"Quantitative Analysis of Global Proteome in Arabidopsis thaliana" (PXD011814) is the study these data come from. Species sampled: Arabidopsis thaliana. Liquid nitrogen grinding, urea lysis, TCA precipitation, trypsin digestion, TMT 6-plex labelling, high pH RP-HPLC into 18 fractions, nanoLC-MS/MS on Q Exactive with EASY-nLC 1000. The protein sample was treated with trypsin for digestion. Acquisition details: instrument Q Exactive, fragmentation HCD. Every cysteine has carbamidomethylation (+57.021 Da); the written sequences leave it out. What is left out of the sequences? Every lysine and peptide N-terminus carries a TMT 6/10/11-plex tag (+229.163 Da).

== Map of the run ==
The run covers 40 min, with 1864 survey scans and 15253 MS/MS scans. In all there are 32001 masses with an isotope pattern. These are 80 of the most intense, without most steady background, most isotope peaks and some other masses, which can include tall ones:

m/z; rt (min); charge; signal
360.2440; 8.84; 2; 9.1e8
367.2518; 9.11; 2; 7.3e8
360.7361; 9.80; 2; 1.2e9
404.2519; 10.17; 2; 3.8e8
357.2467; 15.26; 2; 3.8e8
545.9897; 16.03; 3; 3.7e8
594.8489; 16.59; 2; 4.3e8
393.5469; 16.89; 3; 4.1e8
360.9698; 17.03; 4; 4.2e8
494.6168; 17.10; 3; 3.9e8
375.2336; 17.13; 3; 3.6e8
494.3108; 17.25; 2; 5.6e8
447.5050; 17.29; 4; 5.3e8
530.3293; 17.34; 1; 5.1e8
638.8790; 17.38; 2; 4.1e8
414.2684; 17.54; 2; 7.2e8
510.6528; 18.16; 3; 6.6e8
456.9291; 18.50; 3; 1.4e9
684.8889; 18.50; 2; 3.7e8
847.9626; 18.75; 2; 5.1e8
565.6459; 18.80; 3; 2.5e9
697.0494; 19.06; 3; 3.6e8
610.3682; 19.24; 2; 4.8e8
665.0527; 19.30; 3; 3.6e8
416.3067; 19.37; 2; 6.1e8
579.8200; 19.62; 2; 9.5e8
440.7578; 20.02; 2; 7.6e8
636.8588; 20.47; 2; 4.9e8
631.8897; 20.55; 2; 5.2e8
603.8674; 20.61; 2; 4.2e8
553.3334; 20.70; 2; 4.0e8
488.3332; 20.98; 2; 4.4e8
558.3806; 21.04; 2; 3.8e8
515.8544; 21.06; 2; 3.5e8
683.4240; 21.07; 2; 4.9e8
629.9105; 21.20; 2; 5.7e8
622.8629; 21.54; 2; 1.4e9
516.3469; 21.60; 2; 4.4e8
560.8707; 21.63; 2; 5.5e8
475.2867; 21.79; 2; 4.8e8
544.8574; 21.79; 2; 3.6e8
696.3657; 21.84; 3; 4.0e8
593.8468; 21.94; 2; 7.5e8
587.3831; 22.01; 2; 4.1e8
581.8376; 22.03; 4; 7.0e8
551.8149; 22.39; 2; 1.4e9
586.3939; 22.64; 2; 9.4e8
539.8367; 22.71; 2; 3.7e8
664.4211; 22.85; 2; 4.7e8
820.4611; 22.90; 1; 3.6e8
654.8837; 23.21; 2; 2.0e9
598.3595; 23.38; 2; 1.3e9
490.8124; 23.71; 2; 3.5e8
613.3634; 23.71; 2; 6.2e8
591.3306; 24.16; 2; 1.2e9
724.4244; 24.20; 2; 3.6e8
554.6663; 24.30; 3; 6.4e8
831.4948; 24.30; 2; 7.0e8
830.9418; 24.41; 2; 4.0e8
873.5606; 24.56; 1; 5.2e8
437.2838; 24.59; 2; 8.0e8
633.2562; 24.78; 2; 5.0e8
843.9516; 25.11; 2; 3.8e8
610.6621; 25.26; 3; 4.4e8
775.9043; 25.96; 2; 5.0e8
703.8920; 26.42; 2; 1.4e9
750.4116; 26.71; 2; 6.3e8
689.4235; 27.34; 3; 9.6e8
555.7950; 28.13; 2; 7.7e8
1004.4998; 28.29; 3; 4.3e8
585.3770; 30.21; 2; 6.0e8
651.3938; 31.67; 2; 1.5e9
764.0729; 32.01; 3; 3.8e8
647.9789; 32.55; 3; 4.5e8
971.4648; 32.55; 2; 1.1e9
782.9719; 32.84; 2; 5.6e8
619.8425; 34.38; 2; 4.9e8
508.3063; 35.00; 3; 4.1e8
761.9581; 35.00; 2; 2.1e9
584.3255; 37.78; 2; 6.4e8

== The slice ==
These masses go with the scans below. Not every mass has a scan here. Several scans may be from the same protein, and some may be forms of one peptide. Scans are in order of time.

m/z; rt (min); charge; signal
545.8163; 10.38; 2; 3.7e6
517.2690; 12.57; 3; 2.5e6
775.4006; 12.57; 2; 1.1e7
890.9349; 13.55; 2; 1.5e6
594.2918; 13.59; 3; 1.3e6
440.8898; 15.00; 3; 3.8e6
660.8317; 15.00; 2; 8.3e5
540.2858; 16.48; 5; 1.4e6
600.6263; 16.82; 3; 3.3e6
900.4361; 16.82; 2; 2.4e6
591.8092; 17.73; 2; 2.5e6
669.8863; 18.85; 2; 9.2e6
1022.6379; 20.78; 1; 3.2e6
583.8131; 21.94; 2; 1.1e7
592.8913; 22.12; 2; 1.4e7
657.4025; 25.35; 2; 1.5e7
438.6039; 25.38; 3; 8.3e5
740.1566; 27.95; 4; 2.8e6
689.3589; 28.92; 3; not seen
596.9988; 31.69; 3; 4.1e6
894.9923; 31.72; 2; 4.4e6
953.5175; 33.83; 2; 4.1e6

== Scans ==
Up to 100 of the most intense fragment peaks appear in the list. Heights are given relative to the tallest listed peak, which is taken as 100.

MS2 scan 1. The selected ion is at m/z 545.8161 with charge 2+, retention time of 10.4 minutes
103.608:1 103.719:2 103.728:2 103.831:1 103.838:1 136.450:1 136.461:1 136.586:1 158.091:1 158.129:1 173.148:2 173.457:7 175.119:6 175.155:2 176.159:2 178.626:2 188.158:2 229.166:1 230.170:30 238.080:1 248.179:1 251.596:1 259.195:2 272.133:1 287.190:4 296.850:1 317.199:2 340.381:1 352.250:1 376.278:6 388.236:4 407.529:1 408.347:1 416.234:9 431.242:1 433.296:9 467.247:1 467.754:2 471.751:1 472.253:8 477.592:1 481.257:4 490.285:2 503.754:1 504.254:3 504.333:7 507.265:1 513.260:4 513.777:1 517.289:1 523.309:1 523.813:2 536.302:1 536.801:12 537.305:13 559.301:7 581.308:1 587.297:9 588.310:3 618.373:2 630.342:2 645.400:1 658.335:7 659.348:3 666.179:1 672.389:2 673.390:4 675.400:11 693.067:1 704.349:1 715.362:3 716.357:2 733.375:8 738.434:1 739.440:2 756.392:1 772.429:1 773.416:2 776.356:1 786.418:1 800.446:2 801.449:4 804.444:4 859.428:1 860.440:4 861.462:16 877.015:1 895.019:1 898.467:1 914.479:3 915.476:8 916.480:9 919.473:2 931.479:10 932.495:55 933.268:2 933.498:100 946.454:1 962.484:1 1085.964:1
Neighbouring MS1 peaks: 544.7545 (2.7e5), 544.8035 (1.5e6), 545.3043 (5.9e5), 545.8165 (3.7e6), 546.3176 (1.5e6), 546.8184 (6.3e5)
Peak annotations: [(376.28, "y1"), (433.30, "y2"), (504.33, "y3"), (618.37, "y4"), (675.40, "y5"), (804.44, "y6"), (287.19, "b1"), (416.23, "b2"), (587.30, "b4"), (658.34, "b5"), (715.36, "b6"), (786.42, "y6-H2O"), (259.20, "a1"), (388.24, "a2"), (559.30, "a4"), (630.34, "a5"), (536.80, "precursor-H2O++"), (537.31, "precursor-NH3++"), (230.17, "tag ion")]
Rank 1: GEGNAGK 99%
Protein: Chaperone protein dnaJ A6, chloroplastic (DJA6, Q9SJZ7)

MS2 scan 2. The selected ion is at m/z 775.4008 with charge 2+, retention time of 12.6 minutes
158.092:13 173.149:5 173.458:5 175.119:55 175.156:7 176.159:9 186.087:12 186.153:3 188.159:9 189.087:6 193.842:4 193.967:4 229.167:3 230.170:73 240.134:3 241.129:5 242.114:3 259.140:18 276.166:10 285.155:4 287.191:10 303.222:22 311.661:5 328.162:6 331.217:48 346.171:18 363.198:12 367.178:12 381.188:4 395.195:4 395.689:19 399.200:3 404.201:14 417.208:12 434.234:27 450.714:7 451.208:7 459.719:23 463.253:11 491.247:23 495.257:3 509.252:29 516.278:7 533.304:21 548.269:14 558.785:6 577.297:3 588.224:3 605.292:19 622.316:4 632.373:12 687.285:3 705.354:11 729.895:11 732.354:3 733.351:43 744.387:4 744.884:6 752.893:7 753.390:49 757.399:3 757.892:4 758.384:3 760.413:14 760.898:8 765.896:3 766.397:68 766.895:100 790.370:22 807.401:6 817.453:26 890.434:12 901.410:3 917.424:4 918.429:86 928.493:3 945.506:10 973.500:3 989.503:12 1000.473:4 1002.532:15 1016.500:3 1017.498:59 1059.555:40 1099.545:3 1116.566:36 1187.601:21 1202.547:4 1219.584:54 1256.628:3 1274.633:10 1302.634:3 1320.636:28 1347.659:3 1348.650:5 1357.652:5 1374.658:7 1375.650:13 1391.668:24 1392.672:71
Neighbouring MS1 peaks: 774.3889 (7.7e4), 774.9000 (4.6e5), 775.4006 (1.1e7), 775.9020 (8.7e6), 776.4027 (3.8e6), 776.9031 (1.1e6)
Peak annotations: [(175.12, "y1"), (276.17, "y2"), (363.20, "y3"), (434.23, "y4"), (533.30, "y5"), (632.37, "y6"), (817.45, "y8"), (945.51, "y9"), (1002.53, "y10"), (1059.56, "y11"), (1219.58, "y12"), (331.22, "b1"), (491.25, "b2"), (548.27, "b3"), (605.29, "b4"), (733.35, "b5"), (790.37, "b6"), (918.43, "b7"), (1017.50, "b8"), (1116.57, "b9"), (1187.60, "b10"), (1274.63, "b11"), (158.09, "y1-NH3"), (259.14, "y2-NH3"), (346.17, "y3-NH3"), (417.21, "y4-NH3"), (516.28, "y5-NH3"), (1202.55, "y12-NH3"), (901.41, "b7-NH3"), (1000.47, "b8-NH3"), (1099.55, "b9-NH3"), (1256.63, "b11-H2O"), (303.22, "a1"), (463.25, "a2"), (577.30, "a4"), (705.35, "a5"), (890.43, "a7"), (989.50, "a8"), (766.40, "precursor-H2O++"), (186.09, "internal-GQ"), (189.09, "internal-ST"), (285.16, "internal-GQV"), (230.17, "tag ion"), (766.90, "precursor-H2O++ iso1")]
Rank 1: TCGGQGQVVASTR 99%
Protein: a variant or close relative of Chaperone protein dnaJ A6, chloroplastic (DJA6, Q9SJZ7)

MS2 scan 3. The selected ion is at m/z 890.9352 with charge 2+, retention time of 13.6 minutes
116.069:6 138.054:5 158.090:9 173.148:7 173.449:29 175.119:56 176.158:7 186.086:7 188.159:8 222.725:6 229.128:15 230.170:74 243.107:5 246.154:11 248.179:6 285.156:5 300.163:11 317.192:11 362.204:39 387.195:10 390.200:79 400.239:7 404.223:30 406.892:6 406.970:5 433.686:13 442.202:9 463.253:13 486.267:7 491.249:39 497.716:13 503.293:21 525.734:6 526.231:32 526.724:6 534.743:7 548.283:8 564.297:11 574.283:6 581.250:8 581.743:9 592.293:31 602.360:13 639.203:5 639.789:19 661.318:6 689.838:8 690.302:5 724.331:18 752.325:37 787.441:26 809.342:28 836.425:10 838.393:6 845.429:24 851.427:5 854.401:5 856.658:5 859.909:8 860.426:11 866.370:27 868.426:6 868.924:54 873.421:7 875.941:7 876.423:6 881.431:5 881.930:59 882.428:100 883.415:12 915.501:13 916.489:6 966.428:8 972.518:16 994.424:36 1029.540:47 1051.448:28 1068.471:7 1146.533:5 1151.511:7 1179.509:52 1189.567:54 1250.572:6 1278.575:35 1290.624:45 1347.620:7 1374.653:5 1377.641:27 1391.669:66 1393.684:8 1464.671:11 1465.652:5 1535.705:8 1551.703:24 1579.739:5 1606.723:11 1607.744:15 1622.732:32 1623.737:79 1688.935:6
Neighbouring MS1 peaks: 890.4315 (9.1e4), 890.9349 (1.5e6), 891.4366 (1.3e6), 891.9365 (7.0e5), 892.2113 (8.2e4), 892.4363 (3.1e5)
Peak annotations: [(175.12, "y1"), (246.15, "y2"), (317.19, "y3"), (404.22, "y4"), (503.29, "y5"), (602.36, "y6"), (787.44, "y8"), (915.50, "y9"), (972.52, "y10"), (1029.54, "y11"), (1189.57, "y12"), (1290.62, "y13"), (1391.67, "y14"), (390.20, "b1"), (491.25, "b2"), (592.29, "b3"), (752.33, "b4"), (809.34, "b5"), (866.37, "b6"), (994.42, "b7"), (1051.45, "b8"), (1179.51, "b9"), (1278.58, "b10"), (1377.64, "b11"), (1464.67, "b12"), (1535.71, "b13"), (158.09, "y1-NH3"), (229.13, "y2-NH3"), (300.16, "y3-NH3"), (387.20, "y4-NH3"), (486.27, "y5-NH3"), (1374.65, "y14-NH3"), (574.28, "b3-H2O"), (362.20, "a1"), (463.25, "a2"), (564.30, "a3"), (724.33, "a4"), (966.43, "a7"), (1151.51, "a9"), (1250.57, "a10"), (881.93, "precursor-H2O++"), (882.43, "precursor-NH3++"), (186.09, "internal-GQ"), (243.11, "internal-GGQ"), (285.16, "internal-GQV"), (230.17, "tag ion")]
Rank 1: CTTCGGQGQVVSAAR 99%
Protein: Chaperone protein dnaJ A6, chloroplastic (DJA6, Q9SJZ7)

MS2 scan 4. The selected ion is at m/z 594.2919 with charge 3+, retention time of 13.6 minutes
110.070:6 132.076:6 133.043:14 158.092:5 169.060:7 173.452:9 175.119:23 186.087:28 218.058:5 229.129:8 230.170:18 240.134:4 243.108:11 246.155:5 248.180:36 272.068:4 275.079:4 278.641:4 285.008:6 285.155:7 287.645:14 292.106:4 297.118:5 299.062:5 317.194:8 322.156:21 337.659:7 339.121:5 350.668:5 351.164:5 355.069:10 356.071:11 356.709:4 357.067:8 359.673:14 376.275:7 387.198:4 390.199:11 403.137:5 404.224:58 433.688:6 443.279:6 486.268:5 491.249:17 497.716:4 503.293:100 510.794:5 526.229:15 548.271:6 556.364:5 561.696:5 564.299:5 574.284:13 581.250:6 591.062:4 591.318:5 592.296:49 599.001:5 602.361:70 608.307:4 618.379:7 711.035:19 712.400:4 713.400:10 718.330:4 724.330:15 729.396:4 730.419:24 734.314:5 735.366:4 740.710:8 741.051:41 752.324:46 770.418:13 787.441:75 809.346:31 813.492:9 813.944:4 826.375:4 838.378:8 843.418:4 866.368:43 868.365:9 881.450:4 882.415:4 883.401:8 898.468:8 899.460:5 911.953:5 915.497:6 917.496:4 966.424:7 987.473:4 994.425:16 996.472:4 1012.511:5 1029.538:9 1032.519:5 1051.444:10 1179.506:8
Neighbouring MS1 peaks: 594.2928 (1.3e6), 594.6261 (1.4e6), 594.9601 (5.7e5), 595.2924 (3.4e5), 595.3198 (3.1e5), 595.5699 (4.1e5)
The same neutral mass as scan 3, in a different charge state and at about the same time. Recurring here: scan 3's y2, y3, y4, y5, y6, y8, y9 and y11.
Peak annotations: [(175.12, "y1"), (246.16, "y2"), (317.19, "y3"), (404.22, "y4"), (503.29, "y5"), (602.36, "y6"), (730.42, "y7"), (787.44, "y8"), (915.50, "y9"), (1029.54, "y11"), (390.20, "b1"), (491.25, "b2"), (592.30, "b3"), (752.32, "b4"), (809.35, "b5"), (866.37, "b6"), (994.43, "b7"), (1051.44, "b8"), (1179.51, "b9"), (158.09, "y1-NH3"), (229.13, "y2-NH3"), (387.20, "y4-NH3"), (486.27, "y5-NH3"), (713.40, "y7-NH3"), (356.71, "y7-H2O++"), (770.42, "y8-NH3"), (898.47, "y9-NH3"), (1012.51, "y11-NH3"), (574.28, "b3-H2O"), (734.31, "b4-H2O"), (564.30, "a3"), (724.33, "a4"), (838.38, "a6"), (186.09, "internal-GQ"), (218.06, "internal-CG"), (243.11, "internal-GGQ"), (275.08, "internal-CGG"), (285.16, "internal-GQV"), (403.14, "internal-CGGQ"), (133.04, "imm(C(cam))"), (230.17, "tag ion")]
Rank 1: CTTCGGQGQVVSAAR 99%
Protein: Chaperone protein dnaJ A6, chloroplastic (DJA6, Q9SJZ7)

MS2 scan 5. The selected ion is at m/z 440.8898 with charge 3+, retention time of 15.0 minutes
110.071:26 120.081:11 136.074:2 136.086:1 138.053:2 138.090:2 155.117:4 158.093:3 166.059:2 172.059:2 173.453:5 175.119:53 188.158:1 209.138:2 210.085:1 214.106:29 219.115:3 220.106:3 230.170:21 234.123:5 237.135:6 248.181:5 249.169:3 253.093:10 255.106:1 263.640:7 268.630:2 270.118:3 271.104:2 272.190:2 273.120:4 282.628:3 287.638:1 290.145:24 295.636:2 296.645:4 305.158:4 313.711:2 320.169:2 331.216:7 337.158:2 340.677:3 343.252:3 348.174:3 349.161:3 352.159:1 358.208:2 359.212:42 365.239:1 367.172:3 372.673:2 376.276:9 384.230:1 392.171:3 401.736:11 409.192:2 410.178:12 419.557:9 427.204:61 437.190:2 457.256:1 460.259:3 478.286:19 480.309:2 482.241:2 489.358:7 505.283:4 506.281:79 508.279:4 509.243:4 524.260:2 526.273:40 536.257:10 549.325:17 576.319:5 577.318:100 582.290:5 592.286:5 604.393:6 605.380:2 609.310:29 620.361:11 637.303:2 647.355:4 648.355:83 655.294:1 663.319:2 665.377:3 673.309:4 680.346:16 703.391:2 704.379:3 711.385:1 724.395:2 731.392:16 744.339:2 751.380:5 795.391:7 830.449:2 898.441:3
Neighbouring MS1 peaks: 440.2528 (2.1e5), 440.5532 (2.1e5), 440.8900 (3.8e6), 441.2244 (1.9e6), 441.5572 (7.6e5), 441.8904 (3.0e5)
Peak annotations: [(175.12, "y1"), (290.15, "y2"), (427.20, "y3"), (214.11, "y3++"), (526.27, "y4"), (263.64, "y4++"), (673.31, "y5"), (337.16, "y5++"), (744.34, "y6"), (372.67, "y6++"), (359.21, "b1"), (506.28, "b2"), (577.32, "b3"), (648.36, "b4"), (795.39, "b5"), (158.09, "y1-NH3"), (273.12, "y2-NH3"), (409.19, "y3-H2O"), (410.18, "y3-NH3"), (509.24, "y4-NH3"), (609.31, "y5-CH4SO"), (655.29, "y5-H2O"), (305.16, "y5-CH4SO++"), (680.35, "y6-CH4SO"), (340.68, "y6-CH4SO++"), (751.38, "y7-CH4SO"), (731.39, "b5-CH4SO"), (331.22, "a1"), (478.29, "a2"), (549.33, "a3"), (620.36, "a4"), (419.56, "precursor-CH4SO+++"), (209.14, "internal-VH-CO"), (219.12, "internal-FA"), (237.14, "internal-VH"), (253.09, "internal-HD"), (352.16, "internal-VHD"), (110.07, "imm(H)"), (120.08, "imm(F)"), (230.17, "tag ion")]
Rank 1: EFAAM(+15.99)VHDR 99%
Protein: Probable phosphoribosylformylglycinamidine synthase, chloroplastic/mitochondrial (At1g74260, Q9M8D3)

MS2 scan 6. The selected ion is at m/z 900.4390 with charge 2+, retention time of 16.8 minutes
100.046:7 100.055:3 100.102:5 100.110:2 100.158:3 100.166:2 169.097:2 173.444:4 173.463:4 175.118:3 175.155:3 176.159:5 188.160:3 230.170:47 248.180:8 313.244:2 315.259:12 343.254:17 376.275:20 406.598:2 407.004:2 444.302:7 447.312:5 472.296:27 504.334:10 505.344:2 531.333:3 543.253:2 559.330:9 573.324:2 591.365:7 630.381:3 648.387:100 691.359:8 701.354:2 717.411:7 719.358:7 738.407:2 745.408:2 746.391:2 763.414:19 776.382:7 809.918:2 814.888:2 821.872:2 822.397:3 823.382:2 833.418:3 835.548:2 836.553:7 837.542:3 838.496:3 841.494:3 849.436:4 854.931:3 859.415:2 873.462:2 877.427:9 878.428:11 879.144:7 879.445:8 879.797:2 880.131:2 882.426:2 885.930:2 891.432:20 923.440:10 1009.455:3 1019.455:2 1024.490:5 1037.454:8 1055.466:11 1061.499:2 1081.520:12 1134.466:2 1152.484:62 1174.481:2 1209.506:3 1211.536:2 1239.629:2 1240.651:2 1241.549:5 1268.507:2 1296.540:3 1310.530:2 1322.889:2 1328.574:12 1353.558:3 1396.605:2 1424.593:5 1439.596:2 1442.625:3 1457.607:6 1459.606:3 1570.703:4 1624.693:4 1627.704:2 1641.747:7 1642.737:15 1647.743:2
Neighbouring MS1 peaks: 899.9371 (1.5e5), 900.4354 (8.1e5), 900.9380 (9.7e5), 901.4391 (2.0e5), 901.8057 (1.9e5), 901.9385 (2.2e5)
Peak annotations: [(376.28, "y1"), (447.31, "y2"), (504.33, "y3"), (591.37, "y4"), (648.39, "y5"), (763.41, "y6"), (923.44, "y7"), (1024.49, "y8"), (1081.52, "y9"), (1241.55, "y10"), (1328.57, "y11"), (1457.61, "y12"), (343.25, "b1"), (472.30, "b2"), (559.33, "b3"), (719.36, "b4"), (776.38, "b5"), (877.43, "b6"), (1037.45, "b7"), (1152.48, "b8"), (1209.51, "b9"), (1296.54, "b10"), (1353.56, "b11"), (1424.59, "b12"), (630.38, "y5-H2O"), (745.41, "y6-H2O"), (746.39, "y6-NH3"), (1439.60, "y12-H2O"), (701.35, "b4-H2O"), (859.42, "b6-H2O"), (1019.46, "b7-H2O"), (1134.47, "b8-H2O"), (315.26, "a1"), (444.30, "a2"), (531.33, "a3"), (691.36, "a4"), (849.44, "a6"), (1396.61, "a12"), (891.43, "precursor-H2O++"), (230.17, "tag ion")]
Rank 1: LESCGTCN(+0.98)GSGAK 99%
Protein: a variant or close relative of Chaperone protein dnaJ A6, chloroplastic (DJA6, Q9SJZ7)

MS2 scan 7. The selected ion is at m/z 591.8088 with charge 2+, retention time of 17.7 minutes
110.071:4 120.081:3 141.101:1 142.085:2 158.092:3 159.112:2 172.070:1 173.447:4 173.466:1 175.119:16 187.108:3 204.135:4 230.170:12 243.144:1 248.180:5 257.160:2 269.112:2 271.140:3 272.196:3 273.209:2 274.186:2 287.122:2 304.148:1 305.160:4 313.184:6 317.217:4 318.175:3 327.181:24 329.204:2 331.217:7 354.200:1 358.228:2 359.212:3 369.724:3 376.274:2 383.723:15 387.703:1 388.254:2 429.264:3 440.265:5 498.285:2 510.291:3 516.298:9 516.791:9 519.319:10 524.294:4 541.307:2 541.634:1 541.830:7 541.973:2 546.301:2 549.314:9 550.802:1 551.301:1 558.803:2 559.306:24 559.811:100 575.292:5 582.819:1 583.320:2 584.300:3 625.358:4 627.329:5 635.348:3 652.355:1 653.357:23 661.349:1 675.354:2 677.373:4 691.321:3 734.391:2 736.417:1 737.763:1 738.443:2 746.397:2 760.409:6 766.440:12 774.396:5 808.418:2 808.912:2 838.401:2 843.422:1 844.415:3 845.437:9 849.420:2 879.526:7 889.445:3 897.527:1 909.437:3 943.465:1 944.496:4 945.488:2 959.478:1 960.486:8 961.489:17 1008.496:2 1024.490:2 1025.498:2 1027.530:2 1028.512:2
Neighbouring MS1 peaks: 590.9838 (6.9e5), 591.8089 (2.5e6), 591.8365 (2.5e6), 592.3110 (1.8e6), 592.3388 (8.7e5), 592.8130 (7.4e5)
Peak annotations: [(175.12, "y1"), (274.19, "y2"), (677.37, "y6"), (359.21, "b1"), (691.32, "b4"), (838.40, "b5"), (909.44, "b6"), (1008.50, "b7"), (158.09, "y1-NH3"), (257.16, "y2-NH3"), (760.41, "y7-CH4SO"), (627.33, "b4-CH4SO"), (774.40, "b5-CH4SO"), (845.44, "b6-CH4SO"), (944.50, "b7-CH4SO"), (331.22, "a1"), (559.81, "precursor-CH4SO++"), (120.08, "imm(F)"), (230.17, "tag ion")]
Rank 1: EM(+15.99)ANFAVR 90%
Protein: Adenylosuccinate lyase (At4g18440, Q8RY94)

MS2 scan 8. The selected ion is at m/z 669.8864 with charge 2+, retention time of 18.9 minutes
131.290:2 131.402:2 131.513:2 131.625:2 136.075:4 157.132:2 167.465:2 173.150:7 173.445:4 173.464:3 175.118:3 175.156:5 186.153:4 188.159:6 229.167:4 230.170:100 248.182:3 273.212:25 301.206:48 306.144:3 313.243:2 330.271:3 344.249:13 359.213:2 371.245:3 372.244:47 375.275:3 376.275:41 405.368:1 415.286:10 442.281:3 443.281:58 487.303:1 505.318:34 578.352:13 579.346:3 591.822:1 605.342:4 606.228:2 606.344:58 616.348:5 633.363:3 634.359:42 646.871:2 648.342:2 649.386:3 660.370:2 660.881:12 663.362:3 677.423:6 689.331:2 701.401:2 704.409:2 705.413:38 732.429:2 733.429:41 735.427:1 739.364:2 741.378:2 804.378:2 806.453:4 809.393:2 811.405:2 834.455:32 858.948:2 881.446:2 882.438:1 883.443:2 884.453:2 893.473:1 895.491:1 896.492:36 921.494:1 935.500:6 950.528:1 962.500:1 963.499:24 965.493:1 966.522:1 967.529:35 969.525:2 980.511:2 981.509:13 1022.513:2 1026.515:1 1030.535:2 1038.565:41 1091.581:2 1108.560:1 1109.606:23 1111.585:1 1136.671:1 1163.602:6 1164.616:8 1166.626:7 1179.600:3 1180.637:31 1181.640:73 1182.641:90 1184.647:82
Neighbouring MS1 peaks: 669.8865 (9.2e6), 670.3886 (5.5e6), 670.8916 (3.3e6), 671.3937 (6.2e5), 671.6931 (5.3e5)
Peak annotations: [(376.28, "y1"), (505.32, "y2"), (634.36, "y3"), (733.43, "y4"), (896.49, "y5"), (967.53, "y6"), (1038.57, "y7"), (301.21, "b1"), (372.24, "b2"), (443.28, "b3"), (606.34, "b4"), (705.41, "b5"), (834.46, "b6"), (963.50, "b7"), (487.30, "y2-H2O"), (616.35, "y3-H2O"), (273.21, "a1"), (344.25, "a2"), (415.29, "a3"), (578.35, "a4"), (935.50, "a7"), (660.88, "precursor-H2O++"), (306.14, "internal-AAY"), (136.08, "imm(Y)"), (230.17, "tag ion")]
Rank 1: AAAYVEEK 99%
Protein: Protein COLD-REGULATED 15A, chloroplastic (COR15A, Q42512)

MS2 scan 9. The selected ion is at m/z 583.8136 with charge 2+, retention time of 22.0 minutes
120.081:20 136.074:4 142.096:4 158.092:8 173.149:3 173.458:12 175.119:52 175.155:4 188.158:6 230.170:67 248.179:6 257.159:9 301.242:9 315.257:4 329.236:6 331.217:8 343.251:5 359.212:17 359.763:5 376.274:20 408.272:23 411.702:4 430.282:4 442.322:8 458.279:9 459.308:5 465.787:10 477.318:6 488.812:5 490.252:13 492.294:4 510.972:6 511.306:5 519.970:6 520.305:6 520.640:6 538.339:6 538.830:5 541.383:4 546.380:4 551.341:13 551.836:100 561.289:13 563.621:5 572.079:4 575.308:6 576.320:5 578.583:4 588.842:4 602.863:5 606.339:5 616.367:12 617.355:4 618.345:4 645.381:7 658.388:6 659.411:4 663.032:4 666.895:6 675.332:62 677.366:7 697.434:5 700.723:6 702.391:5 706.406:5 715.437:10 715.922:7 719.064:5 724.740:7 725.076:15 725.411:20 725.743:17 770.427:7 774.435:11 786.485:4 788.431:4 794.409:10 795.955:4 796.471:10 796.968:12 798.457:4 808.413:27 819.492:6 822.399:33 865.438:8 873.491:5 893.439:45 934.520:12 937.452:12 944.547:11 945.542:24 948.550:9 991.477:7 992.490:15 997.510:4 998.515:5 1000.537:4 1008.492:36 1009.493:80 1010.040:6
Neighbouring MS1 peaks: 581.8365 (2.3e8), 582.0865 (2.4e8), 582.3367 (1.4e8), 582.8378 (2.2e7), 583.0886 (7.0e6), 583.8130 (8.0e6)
Compared with scan 7, this peptide measures about 15.99 Da lighter. Recurring here: that scan's b1, y1 and y6. Shifted by that mass: scan 7's b4 to 675.33, b5 to 822.40, b6 to 893.44.
Peak annotations: [(175.12, "y1"), (492.29, "y4"), (606.34, "y5"), (677.37, "y6"), (808.41, "y7"), (359.21, "b1"), (490.25, "b2"), (561.29, "b3"), (675.33, "b4"), (822.40, "b5"), (893.44, "b6"), (158.09, "y1-NH3"), (257.16, "y2-NH3"), (331.22, "a1"), (794.41, "a5"), (865.44, "a6"), (120.08, "imm(F)"), (230.17, "tag ion")]
Rank 1: EMANFAVR 99%
Protein: Adenylosuccinate lyase (At4g18440, Q8RY94)

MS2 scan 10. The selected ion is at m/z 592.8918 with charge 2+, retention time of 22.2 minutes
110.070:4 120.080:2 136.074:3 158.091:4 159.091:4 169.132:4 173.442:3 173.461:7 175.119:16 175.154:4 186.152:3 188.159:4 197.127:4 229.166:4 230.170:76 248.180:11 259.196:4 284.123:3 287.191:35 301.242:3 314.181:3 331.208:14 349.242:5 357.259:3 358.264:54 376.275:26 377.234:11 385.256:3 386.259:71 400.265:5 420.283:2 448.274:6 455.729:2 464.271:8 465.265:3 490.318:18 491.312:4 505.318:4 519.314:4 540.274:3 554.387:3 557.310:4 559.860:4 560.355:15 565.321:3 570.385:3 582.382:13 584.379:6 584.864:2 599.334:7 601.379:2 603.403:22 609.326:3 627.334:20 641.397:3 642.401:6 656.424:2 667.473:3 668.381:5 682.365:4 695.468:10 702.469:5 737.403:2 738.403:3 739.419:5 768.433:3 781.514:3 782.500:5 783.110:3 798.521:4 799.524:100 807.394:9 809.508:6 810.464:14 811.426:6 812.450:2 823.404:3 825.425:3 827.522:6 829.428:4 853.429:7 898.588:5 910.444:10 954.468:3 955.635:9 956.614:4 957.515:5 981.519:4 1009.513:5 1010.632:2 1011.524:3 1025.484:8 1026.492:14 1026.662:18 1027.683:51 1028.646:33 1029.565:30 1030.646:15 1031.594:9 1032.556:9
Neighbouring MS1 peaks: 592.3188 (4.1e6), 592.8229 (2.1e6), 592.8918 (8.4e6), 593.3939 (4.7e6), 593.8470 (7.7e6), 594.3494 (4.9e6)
Peak annotations: [(376.28, "y1"), (490.32, "y2"), (603.40, "y3"), (702.47, "y4"), (799.52, "y5"), (400.27, "y5++"), (898.59, "y6"), (287.19, "b1"), (386.26, "b2"), (582.38, "b4"), (695.47, "b5"), (809.51, "b6"), (782.50, "y5-NH3"), (259.20, "a1"), (358.26, "a2"), (554.39, "a4"), (667.47, "a5"), (781.51, "a6"), (584.38, "precursor-NH3++"), (230.17, "tag ion")]
Rank 1: GVPVLNK 85%
Protein: Chaperone protein dnaJ A6, chloroplastic (DJA6, Q9SJZ7)

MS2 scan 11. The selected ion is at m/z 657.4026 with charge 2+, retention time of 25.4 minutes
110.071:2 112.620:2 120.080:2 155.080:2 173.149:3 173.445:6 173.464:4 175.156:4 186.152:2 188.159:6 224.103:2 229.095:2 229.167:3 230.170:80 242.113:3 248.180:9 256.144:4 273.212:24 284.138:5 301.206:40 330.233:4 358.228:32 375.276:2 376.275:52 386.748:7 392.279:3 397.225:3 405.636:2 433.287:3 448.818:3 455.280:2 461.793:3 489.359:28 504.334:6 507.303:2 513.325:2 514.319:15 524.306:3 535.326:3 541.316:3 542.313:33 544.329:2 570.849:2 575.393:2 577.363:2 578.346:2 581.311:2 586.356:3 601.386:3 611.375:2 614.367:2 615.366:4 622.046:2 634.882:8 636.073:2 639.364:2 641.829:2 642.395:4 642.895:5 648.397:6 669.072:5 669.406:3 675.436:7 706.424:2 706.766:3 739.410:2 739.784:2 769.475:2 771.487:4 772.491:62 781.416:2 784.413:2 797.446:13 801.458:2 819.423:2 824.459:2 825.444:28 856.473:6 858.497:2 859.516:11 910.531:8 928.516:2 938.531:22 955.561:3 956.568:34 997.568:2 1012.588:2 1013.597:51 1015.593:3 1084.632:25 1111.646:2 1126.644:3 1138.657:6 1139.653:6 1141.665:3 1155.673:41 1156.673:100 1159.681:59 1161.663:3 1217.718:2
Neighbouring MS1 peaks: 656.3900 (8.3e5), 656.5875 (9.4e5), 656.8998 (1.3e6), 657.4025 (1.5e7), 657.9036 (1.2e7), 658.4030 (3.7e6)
Peak annotations: [(376.28, "y1"), (489.36, "y2"), (675.44, "y3"), (772.49, "y4"), (386.75, "y4++"), (859.52, "y5"), (956.57, "y6"), (1013.60, "y7"), (507.30, "y7++"), (301.21, "b1"), (358.23, "b2"), (455.28, "b3"), (542.31, "b4"), (639.36, "b5"), (825.44, "b6"), (938.53, "b7"), (524.31, "b4-H2O"), (273.21, "a1"), (330.23, "a2"), (514.32, "a4"), (611.38, "a5"), (797.45, "a6"), (910.53, "a7"), (648.40, "precursor-H2O++"), (155.08, "internal-GP"), (224.10, "internal-GPS-H2O"), (242.11, "internal-GPS"), (256.14, "internal-PW-CO"), (284.14, "internal-PW"), (397.23, "internal-PWL"), (581.31, "internal-PSPWL"), (230.17, "tag ion")]
Rank 1: AGPSPWLK 99%
Protein: Probable phosphoribosylformylglycinamidine synthase, chloroplastic/mitochondrial (At1g74260, Q9M8D3)

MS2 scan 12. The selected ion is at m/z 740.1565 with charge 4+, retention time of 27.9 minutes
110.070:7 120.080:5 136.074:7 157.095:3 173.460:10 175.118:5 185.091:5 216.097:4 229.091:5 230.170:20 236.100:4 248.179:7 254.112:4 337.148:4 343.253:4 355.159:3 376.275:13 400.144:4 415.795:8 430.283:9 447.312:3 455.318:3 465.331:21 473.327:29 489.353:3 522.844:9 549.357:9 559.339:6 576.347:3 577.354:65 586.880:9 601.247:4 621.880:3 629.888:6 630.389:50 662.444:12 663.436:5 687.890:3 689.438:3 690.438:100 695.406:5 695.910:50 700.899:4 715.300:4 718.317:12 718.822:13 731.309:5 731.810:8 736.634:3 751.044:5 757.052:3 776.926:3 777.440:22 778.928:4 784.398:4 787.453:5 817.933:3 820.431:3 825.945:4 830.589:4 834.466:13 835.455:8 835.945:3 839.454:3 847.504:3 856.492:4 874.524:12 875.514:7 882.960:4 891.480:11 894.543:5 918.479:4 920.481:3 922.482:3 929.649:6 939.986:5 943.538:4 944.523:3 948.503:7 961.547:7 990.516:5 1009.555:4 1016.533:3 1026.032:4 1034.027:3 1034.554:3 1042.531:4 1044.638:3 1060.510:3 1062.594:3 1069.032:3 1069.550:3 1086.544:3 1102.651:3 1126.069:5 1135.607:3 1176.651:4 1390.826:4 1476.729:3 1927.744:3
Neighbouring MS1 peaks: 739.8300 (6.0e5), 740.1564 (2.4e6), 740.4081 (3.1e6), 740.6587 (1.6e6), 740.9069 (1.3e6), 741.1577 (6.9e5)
Peak annotations: [(376.28, "y1"), (473.33, "y2"), (830.59, "y3"), (415.80, "y3++"), (929.65, "y4"), (465.33, "y4++"), (522.84, "y5++"), (586.88, "y6++"), (630.39, "y7++"), (1390.83, "y8"), (695.91, "y8++"), (777.44, "y9++"), (834.47, "y10++"), (891.48, "y11++"), (948.50, "y12++"), (1042.53, "y14++"), (343.25, "b1"), (430.28, "b2"), (577.35, "b3"), (690.44, "b4"), (874.52, "b6"), (961.55, "b7"), (1062.59, "b8"), (1176.65, "b9"), (455.32, "y2-H2O"), (621.88, "y7-NH3++"), (825.95, "y10-NH3++"), (882.96, "y11-NH3++"), (939.99, "y12-NH3++"), (990.52, "y13-NH3++"), (1034.03, "y14-NH3++"), (1126.07, "y16-NH3++"), (559.34, "b3-H2O"), (943.54, "b7-H2O"), (549.36, "a3"), (662.44, "a4"), (157.10, "internal-PS-CO"), (185.09, "internal-PS"), (216.10, "internal-TN"), (229.09, "internal-NN"), (120.08, "imm(F)"), (136.07, "imm(Y)"), (230.17, "tag ion")]
Rank 1: LSFIPSSTNNNYMSQDVKPK 99%
Protein: Probable phosphoribosylformylglycinamidine synthase, chloroplastic/mitochondrial (At1g74260, Q9M8D3)

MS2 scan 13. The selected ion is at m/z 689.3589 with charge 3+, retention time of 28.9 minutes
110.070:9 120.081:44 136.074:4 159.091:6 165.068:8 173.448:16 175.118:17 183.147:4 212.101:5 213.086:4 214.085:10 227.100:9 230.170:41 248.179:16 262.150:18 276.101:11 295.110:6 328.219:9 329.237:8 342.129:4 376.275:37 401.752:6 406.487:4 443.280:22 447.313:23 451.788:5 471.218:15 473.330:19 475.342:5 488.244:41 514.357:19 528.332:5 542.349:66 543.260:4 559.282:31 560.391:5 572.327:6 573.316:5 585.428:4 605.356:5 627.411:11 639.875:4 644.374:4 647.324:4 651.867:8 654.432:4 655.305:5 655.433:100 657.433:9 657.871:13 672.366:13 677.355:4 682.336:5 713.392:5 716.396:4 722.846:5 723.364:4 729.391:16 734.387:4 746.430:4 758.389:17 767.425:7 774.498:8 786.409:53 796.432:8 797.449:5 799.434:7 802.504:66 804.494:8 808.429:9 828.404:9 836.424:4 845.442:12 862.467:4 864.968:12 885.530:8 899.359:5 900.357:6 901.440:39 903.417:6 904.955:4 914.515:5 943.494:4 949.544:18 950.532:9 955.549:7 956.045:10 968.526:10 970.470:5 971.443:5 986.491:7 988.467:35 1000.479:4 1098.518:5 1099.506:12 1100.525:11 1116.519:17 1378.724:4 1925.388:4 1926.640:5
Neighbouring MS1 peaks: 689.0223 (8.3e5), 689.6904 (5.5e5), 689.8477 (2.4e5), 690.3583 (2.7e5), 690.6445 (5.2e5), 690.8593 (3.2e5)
Peak annotations: no ion series assigned
Rank 1: none found

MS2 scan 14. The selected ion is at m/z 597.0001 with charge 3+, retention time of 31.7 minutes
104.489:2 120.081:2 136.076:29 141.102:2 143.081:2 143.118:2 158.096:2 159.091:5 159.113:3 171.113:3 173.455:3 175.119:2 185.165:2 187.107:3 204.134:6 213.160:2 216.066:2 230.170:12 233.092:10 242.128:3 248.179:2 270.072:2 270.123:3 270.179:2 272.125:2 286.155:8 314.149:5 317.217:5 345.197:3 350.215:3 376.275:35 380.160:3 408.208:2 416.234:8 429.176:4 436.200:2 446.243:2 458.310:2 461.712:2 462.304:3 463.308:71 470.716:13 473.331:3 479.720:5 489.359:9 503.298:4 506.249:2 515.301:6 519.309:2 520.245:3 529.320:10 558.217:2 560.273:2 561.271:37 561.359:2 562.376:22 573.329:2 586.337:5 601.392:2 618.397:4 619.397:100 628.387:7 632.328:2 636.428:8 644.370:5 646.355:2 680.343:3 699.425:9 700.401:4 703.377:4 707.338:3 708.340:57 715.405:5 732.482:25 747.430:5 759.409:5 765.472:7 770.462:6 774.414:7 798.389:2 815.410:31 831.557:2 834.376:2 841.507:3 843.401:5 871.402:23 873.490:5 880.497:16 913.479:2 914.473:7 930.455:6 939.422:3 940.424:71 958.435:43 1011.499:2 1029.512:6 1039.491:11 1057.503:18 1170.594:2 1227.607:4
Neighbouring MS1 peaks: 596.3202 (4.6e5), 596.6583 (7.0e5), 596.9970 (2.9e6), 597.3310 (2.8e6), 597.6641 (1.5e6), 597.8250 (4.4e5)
Peak annotations: [(376.28, "y1"), (463.31, "y2"), (562.38, "y3"), (619.40, "y4"), (732.48, "y5"), (831.56, "y6"), (345.20, "b1"), (446.24, "b2"), (561.27, "b3"), (708.34, "b4"), (871.40, "b5"), (958.44, "b6"), (1057.50, "b7"), (1170.59, "b8"), (1227.61, "b9"), (601.39, "y4-H2O"), (940.42, "b6-H2O"), (1039.49, "b7-H2O"), (680.34, "a4"), (1029.51, "a7"), (143.12, "internal-LG-CO"), (159.11, "internal-SV-CO"), (171.11, "internal-LG"), (185.17, "internal-VL-CO"), (187.11, "internal-SV"), (213.16, "internal-VL"), (270.18, "internal-VLG"), (120.08, "imm(F)"), (136.08, "imm(Y)"), (230.17, "tag ion")]
Rank 1: DTDFYSVLGVSK 99%
Protein: a variant or close relative of Chaperone protein dnaJ A6, chloroplastic (DJA6, Q9SJZ7)

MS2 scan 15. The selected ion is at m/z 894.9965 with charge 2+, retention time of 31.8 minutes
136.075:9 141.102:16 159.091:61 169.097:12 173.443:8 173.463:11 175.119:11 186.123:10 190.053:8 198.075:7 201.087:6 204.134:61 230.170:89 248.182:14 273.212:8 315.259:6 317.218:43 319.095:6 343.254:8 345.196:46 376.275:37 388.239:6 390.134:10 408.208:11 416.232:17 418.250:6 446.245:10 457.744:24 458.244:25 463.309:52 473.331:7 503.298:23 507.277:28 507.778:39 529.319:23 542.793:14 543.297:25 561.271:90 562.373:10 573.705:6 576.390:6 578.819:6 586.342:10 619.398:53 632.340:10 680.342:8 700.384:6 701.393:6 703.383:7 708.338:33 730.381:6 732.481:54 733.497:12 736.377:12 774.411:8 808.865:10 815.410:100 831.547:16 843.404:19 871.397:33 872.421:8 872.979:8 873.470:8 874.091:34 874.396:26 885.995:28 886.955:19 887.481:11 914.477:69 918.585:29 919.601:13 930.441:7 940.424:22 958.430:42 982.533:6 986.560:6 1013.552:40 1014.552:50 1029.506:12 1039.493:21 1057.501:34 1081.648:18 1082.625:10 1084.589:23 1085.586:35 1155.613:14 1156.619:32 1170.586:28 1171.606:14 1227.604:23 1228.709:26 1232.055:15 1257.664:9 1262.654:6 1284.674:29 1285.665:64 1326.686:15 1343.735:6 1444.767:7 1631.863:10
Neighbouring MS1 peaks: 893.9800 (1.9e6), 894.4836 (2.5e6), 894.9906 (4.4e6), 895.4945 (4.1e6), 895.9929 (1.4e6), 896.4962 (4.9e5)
The same neutral mass as scan 14, in a different charge state and at about the same time. Recurring here: that scan's b8, b9, y1, y2, y3, y4, y5 and y6.
Peak annotations: [(376.28, "y1"), (463.31, "y2"), (562.37, "y3"), (619.40, "y4"), (732.48, "y5"), (831.55, "y6"), (918.59, "y7"), (1081.65, "y8"), (1228.71, "y9"), (1343.74, "y10"), (1444.77, "y11"), (345.20, "b1"), (446.25, "b2"), (561.27, "b3"), (708.34, "b4"), (871.40, "b5"), (958.43, "b6"), (1057.50, "b7"), (1170.59, "b8"), (1227.60, "b9"), (1326.69, "b10"), (940.42, "b6-H2O"), (1039.49, "b7-H2O"), (418.25, "a2"), (680.34, "a4"), (843.40, "a5"), (930.44, "a6"), (1029.51, "a7"), (886.00, "precursor-H2O++"), (136.08, "imm(Y)"), (230.17, "tag ion")]
Rank 1: DTDFYSVLGVSK 99%
Protein: a variant or close relative of Chaperone protein dnaJ A6, chloroplastic (DJA6, Q9SJZ7)

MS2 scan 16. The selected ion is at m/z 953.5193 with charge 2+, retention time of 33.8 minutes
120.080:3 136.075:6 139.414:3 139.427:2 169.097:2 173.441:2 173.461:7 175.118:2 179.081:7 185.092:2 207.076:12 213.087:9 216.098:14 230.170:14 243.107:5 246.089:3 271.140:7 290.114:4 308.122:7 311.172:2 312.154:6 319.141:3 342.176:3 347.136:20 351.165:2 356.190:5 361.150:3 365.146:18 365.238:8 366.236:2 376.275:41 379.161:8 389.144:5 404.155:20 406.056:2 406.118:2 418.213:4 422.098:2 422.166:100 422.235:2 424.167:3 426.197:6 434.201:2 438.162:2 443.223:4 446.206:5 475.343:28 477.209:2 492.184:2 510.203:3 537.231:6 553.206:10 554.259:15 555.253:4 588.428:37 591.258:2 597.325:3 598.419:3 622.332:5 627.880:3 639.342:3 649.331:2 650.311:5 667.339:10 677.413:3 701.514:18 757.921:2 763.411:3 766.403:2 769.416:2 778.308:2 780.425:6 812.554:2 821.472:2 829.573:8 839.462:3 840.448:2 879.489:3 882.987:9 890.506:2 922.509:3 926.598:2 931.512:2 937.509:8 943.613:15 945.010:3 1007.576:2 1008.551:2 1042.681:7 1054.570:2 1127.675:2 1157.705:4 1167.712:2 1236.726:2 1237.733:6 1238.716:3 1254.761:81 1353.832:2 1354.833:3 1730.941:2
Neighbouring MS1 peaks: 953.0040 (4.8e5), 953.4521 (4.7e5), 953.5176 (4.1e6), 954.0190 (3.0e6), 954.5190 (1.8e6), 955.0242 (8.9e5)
Peak annotations: no ion series assigned
Rank 1: none found

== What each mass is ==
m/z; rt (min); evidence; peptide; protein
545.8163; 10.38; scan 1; GEGNAGK; DJA6
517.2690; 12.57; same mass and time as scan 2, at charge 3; TCGGQGQVVASTR; a variant or close relative of DJA6
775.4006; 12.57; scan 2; TCGGQGQVVASTR; a variant or close relative of DJA6
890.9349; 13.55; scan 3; CTTCGGQGQVVSAAR; DJA6
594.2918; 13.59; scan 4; CTTCGGQGQVVSAAR; DJA6
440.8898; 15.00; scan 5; EFAAM(+15.99)VHDR; At1g74260
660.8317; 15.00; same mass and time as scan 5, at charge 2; EFAAM(+15.99)VHDR; At1g74260
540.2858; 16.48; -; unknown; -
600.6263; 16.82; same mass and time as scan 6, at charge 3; LESCGTCN(+0.98)GSGAK; a variant or close relative of DJA6
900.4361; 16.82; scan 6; LESCGTCN(+0.98)GSGAK; a variant or close relative of DJA6
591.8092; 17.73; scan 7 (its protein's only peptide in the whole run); EM(+15.99)ANFAVR; Adenylosuccinate lyase (Q8RY94) (rests on one peptide)
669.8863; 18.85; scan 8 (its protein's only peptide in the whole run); AAAYVEEK; COR15A (rests on one peptide)
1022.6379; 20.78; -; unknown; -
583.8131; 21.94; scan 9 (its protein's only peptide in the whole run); EMANFAVR; Adenylosuccinate lyase (Q8RY94) (rests on one peptide)
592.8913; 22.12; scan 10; GVPVLNK; DJA6
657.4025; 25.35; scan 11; AGPSPWLK; At1g74260
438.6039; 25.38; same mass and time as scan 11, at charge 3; AGPSPWLK; At1g74260
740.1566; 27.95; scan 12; LSFIPSSTNNNYMSQDVKPK; At1g74260
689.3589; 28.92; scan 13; unknown; -
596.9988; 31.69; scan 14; DTDFYSVLGVSK; a variant or close relative of DJA6
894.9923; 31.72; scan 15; DTDFYSVLGVSK; a variant or close relative of DJA6
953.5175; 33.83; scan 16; unknown; -

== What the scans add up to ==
- Scans 1, 2, 3, 4, 6, 10, 14 and 15: 6 peptides of Chaperone protein dnaJ A6, chloroplastic (DJA6, Q9SJZ7) or of its close relatives.
- Scans 5, 11 and 12: 3 peptides of Probable phosphoribosylformylglycinamidine synthase, chloroplastic/mitochondrial (At1g74260, Q9M8D3). These scans cover residues 225-233, 1122-1141 and 1388-1395 of its 1407 residues.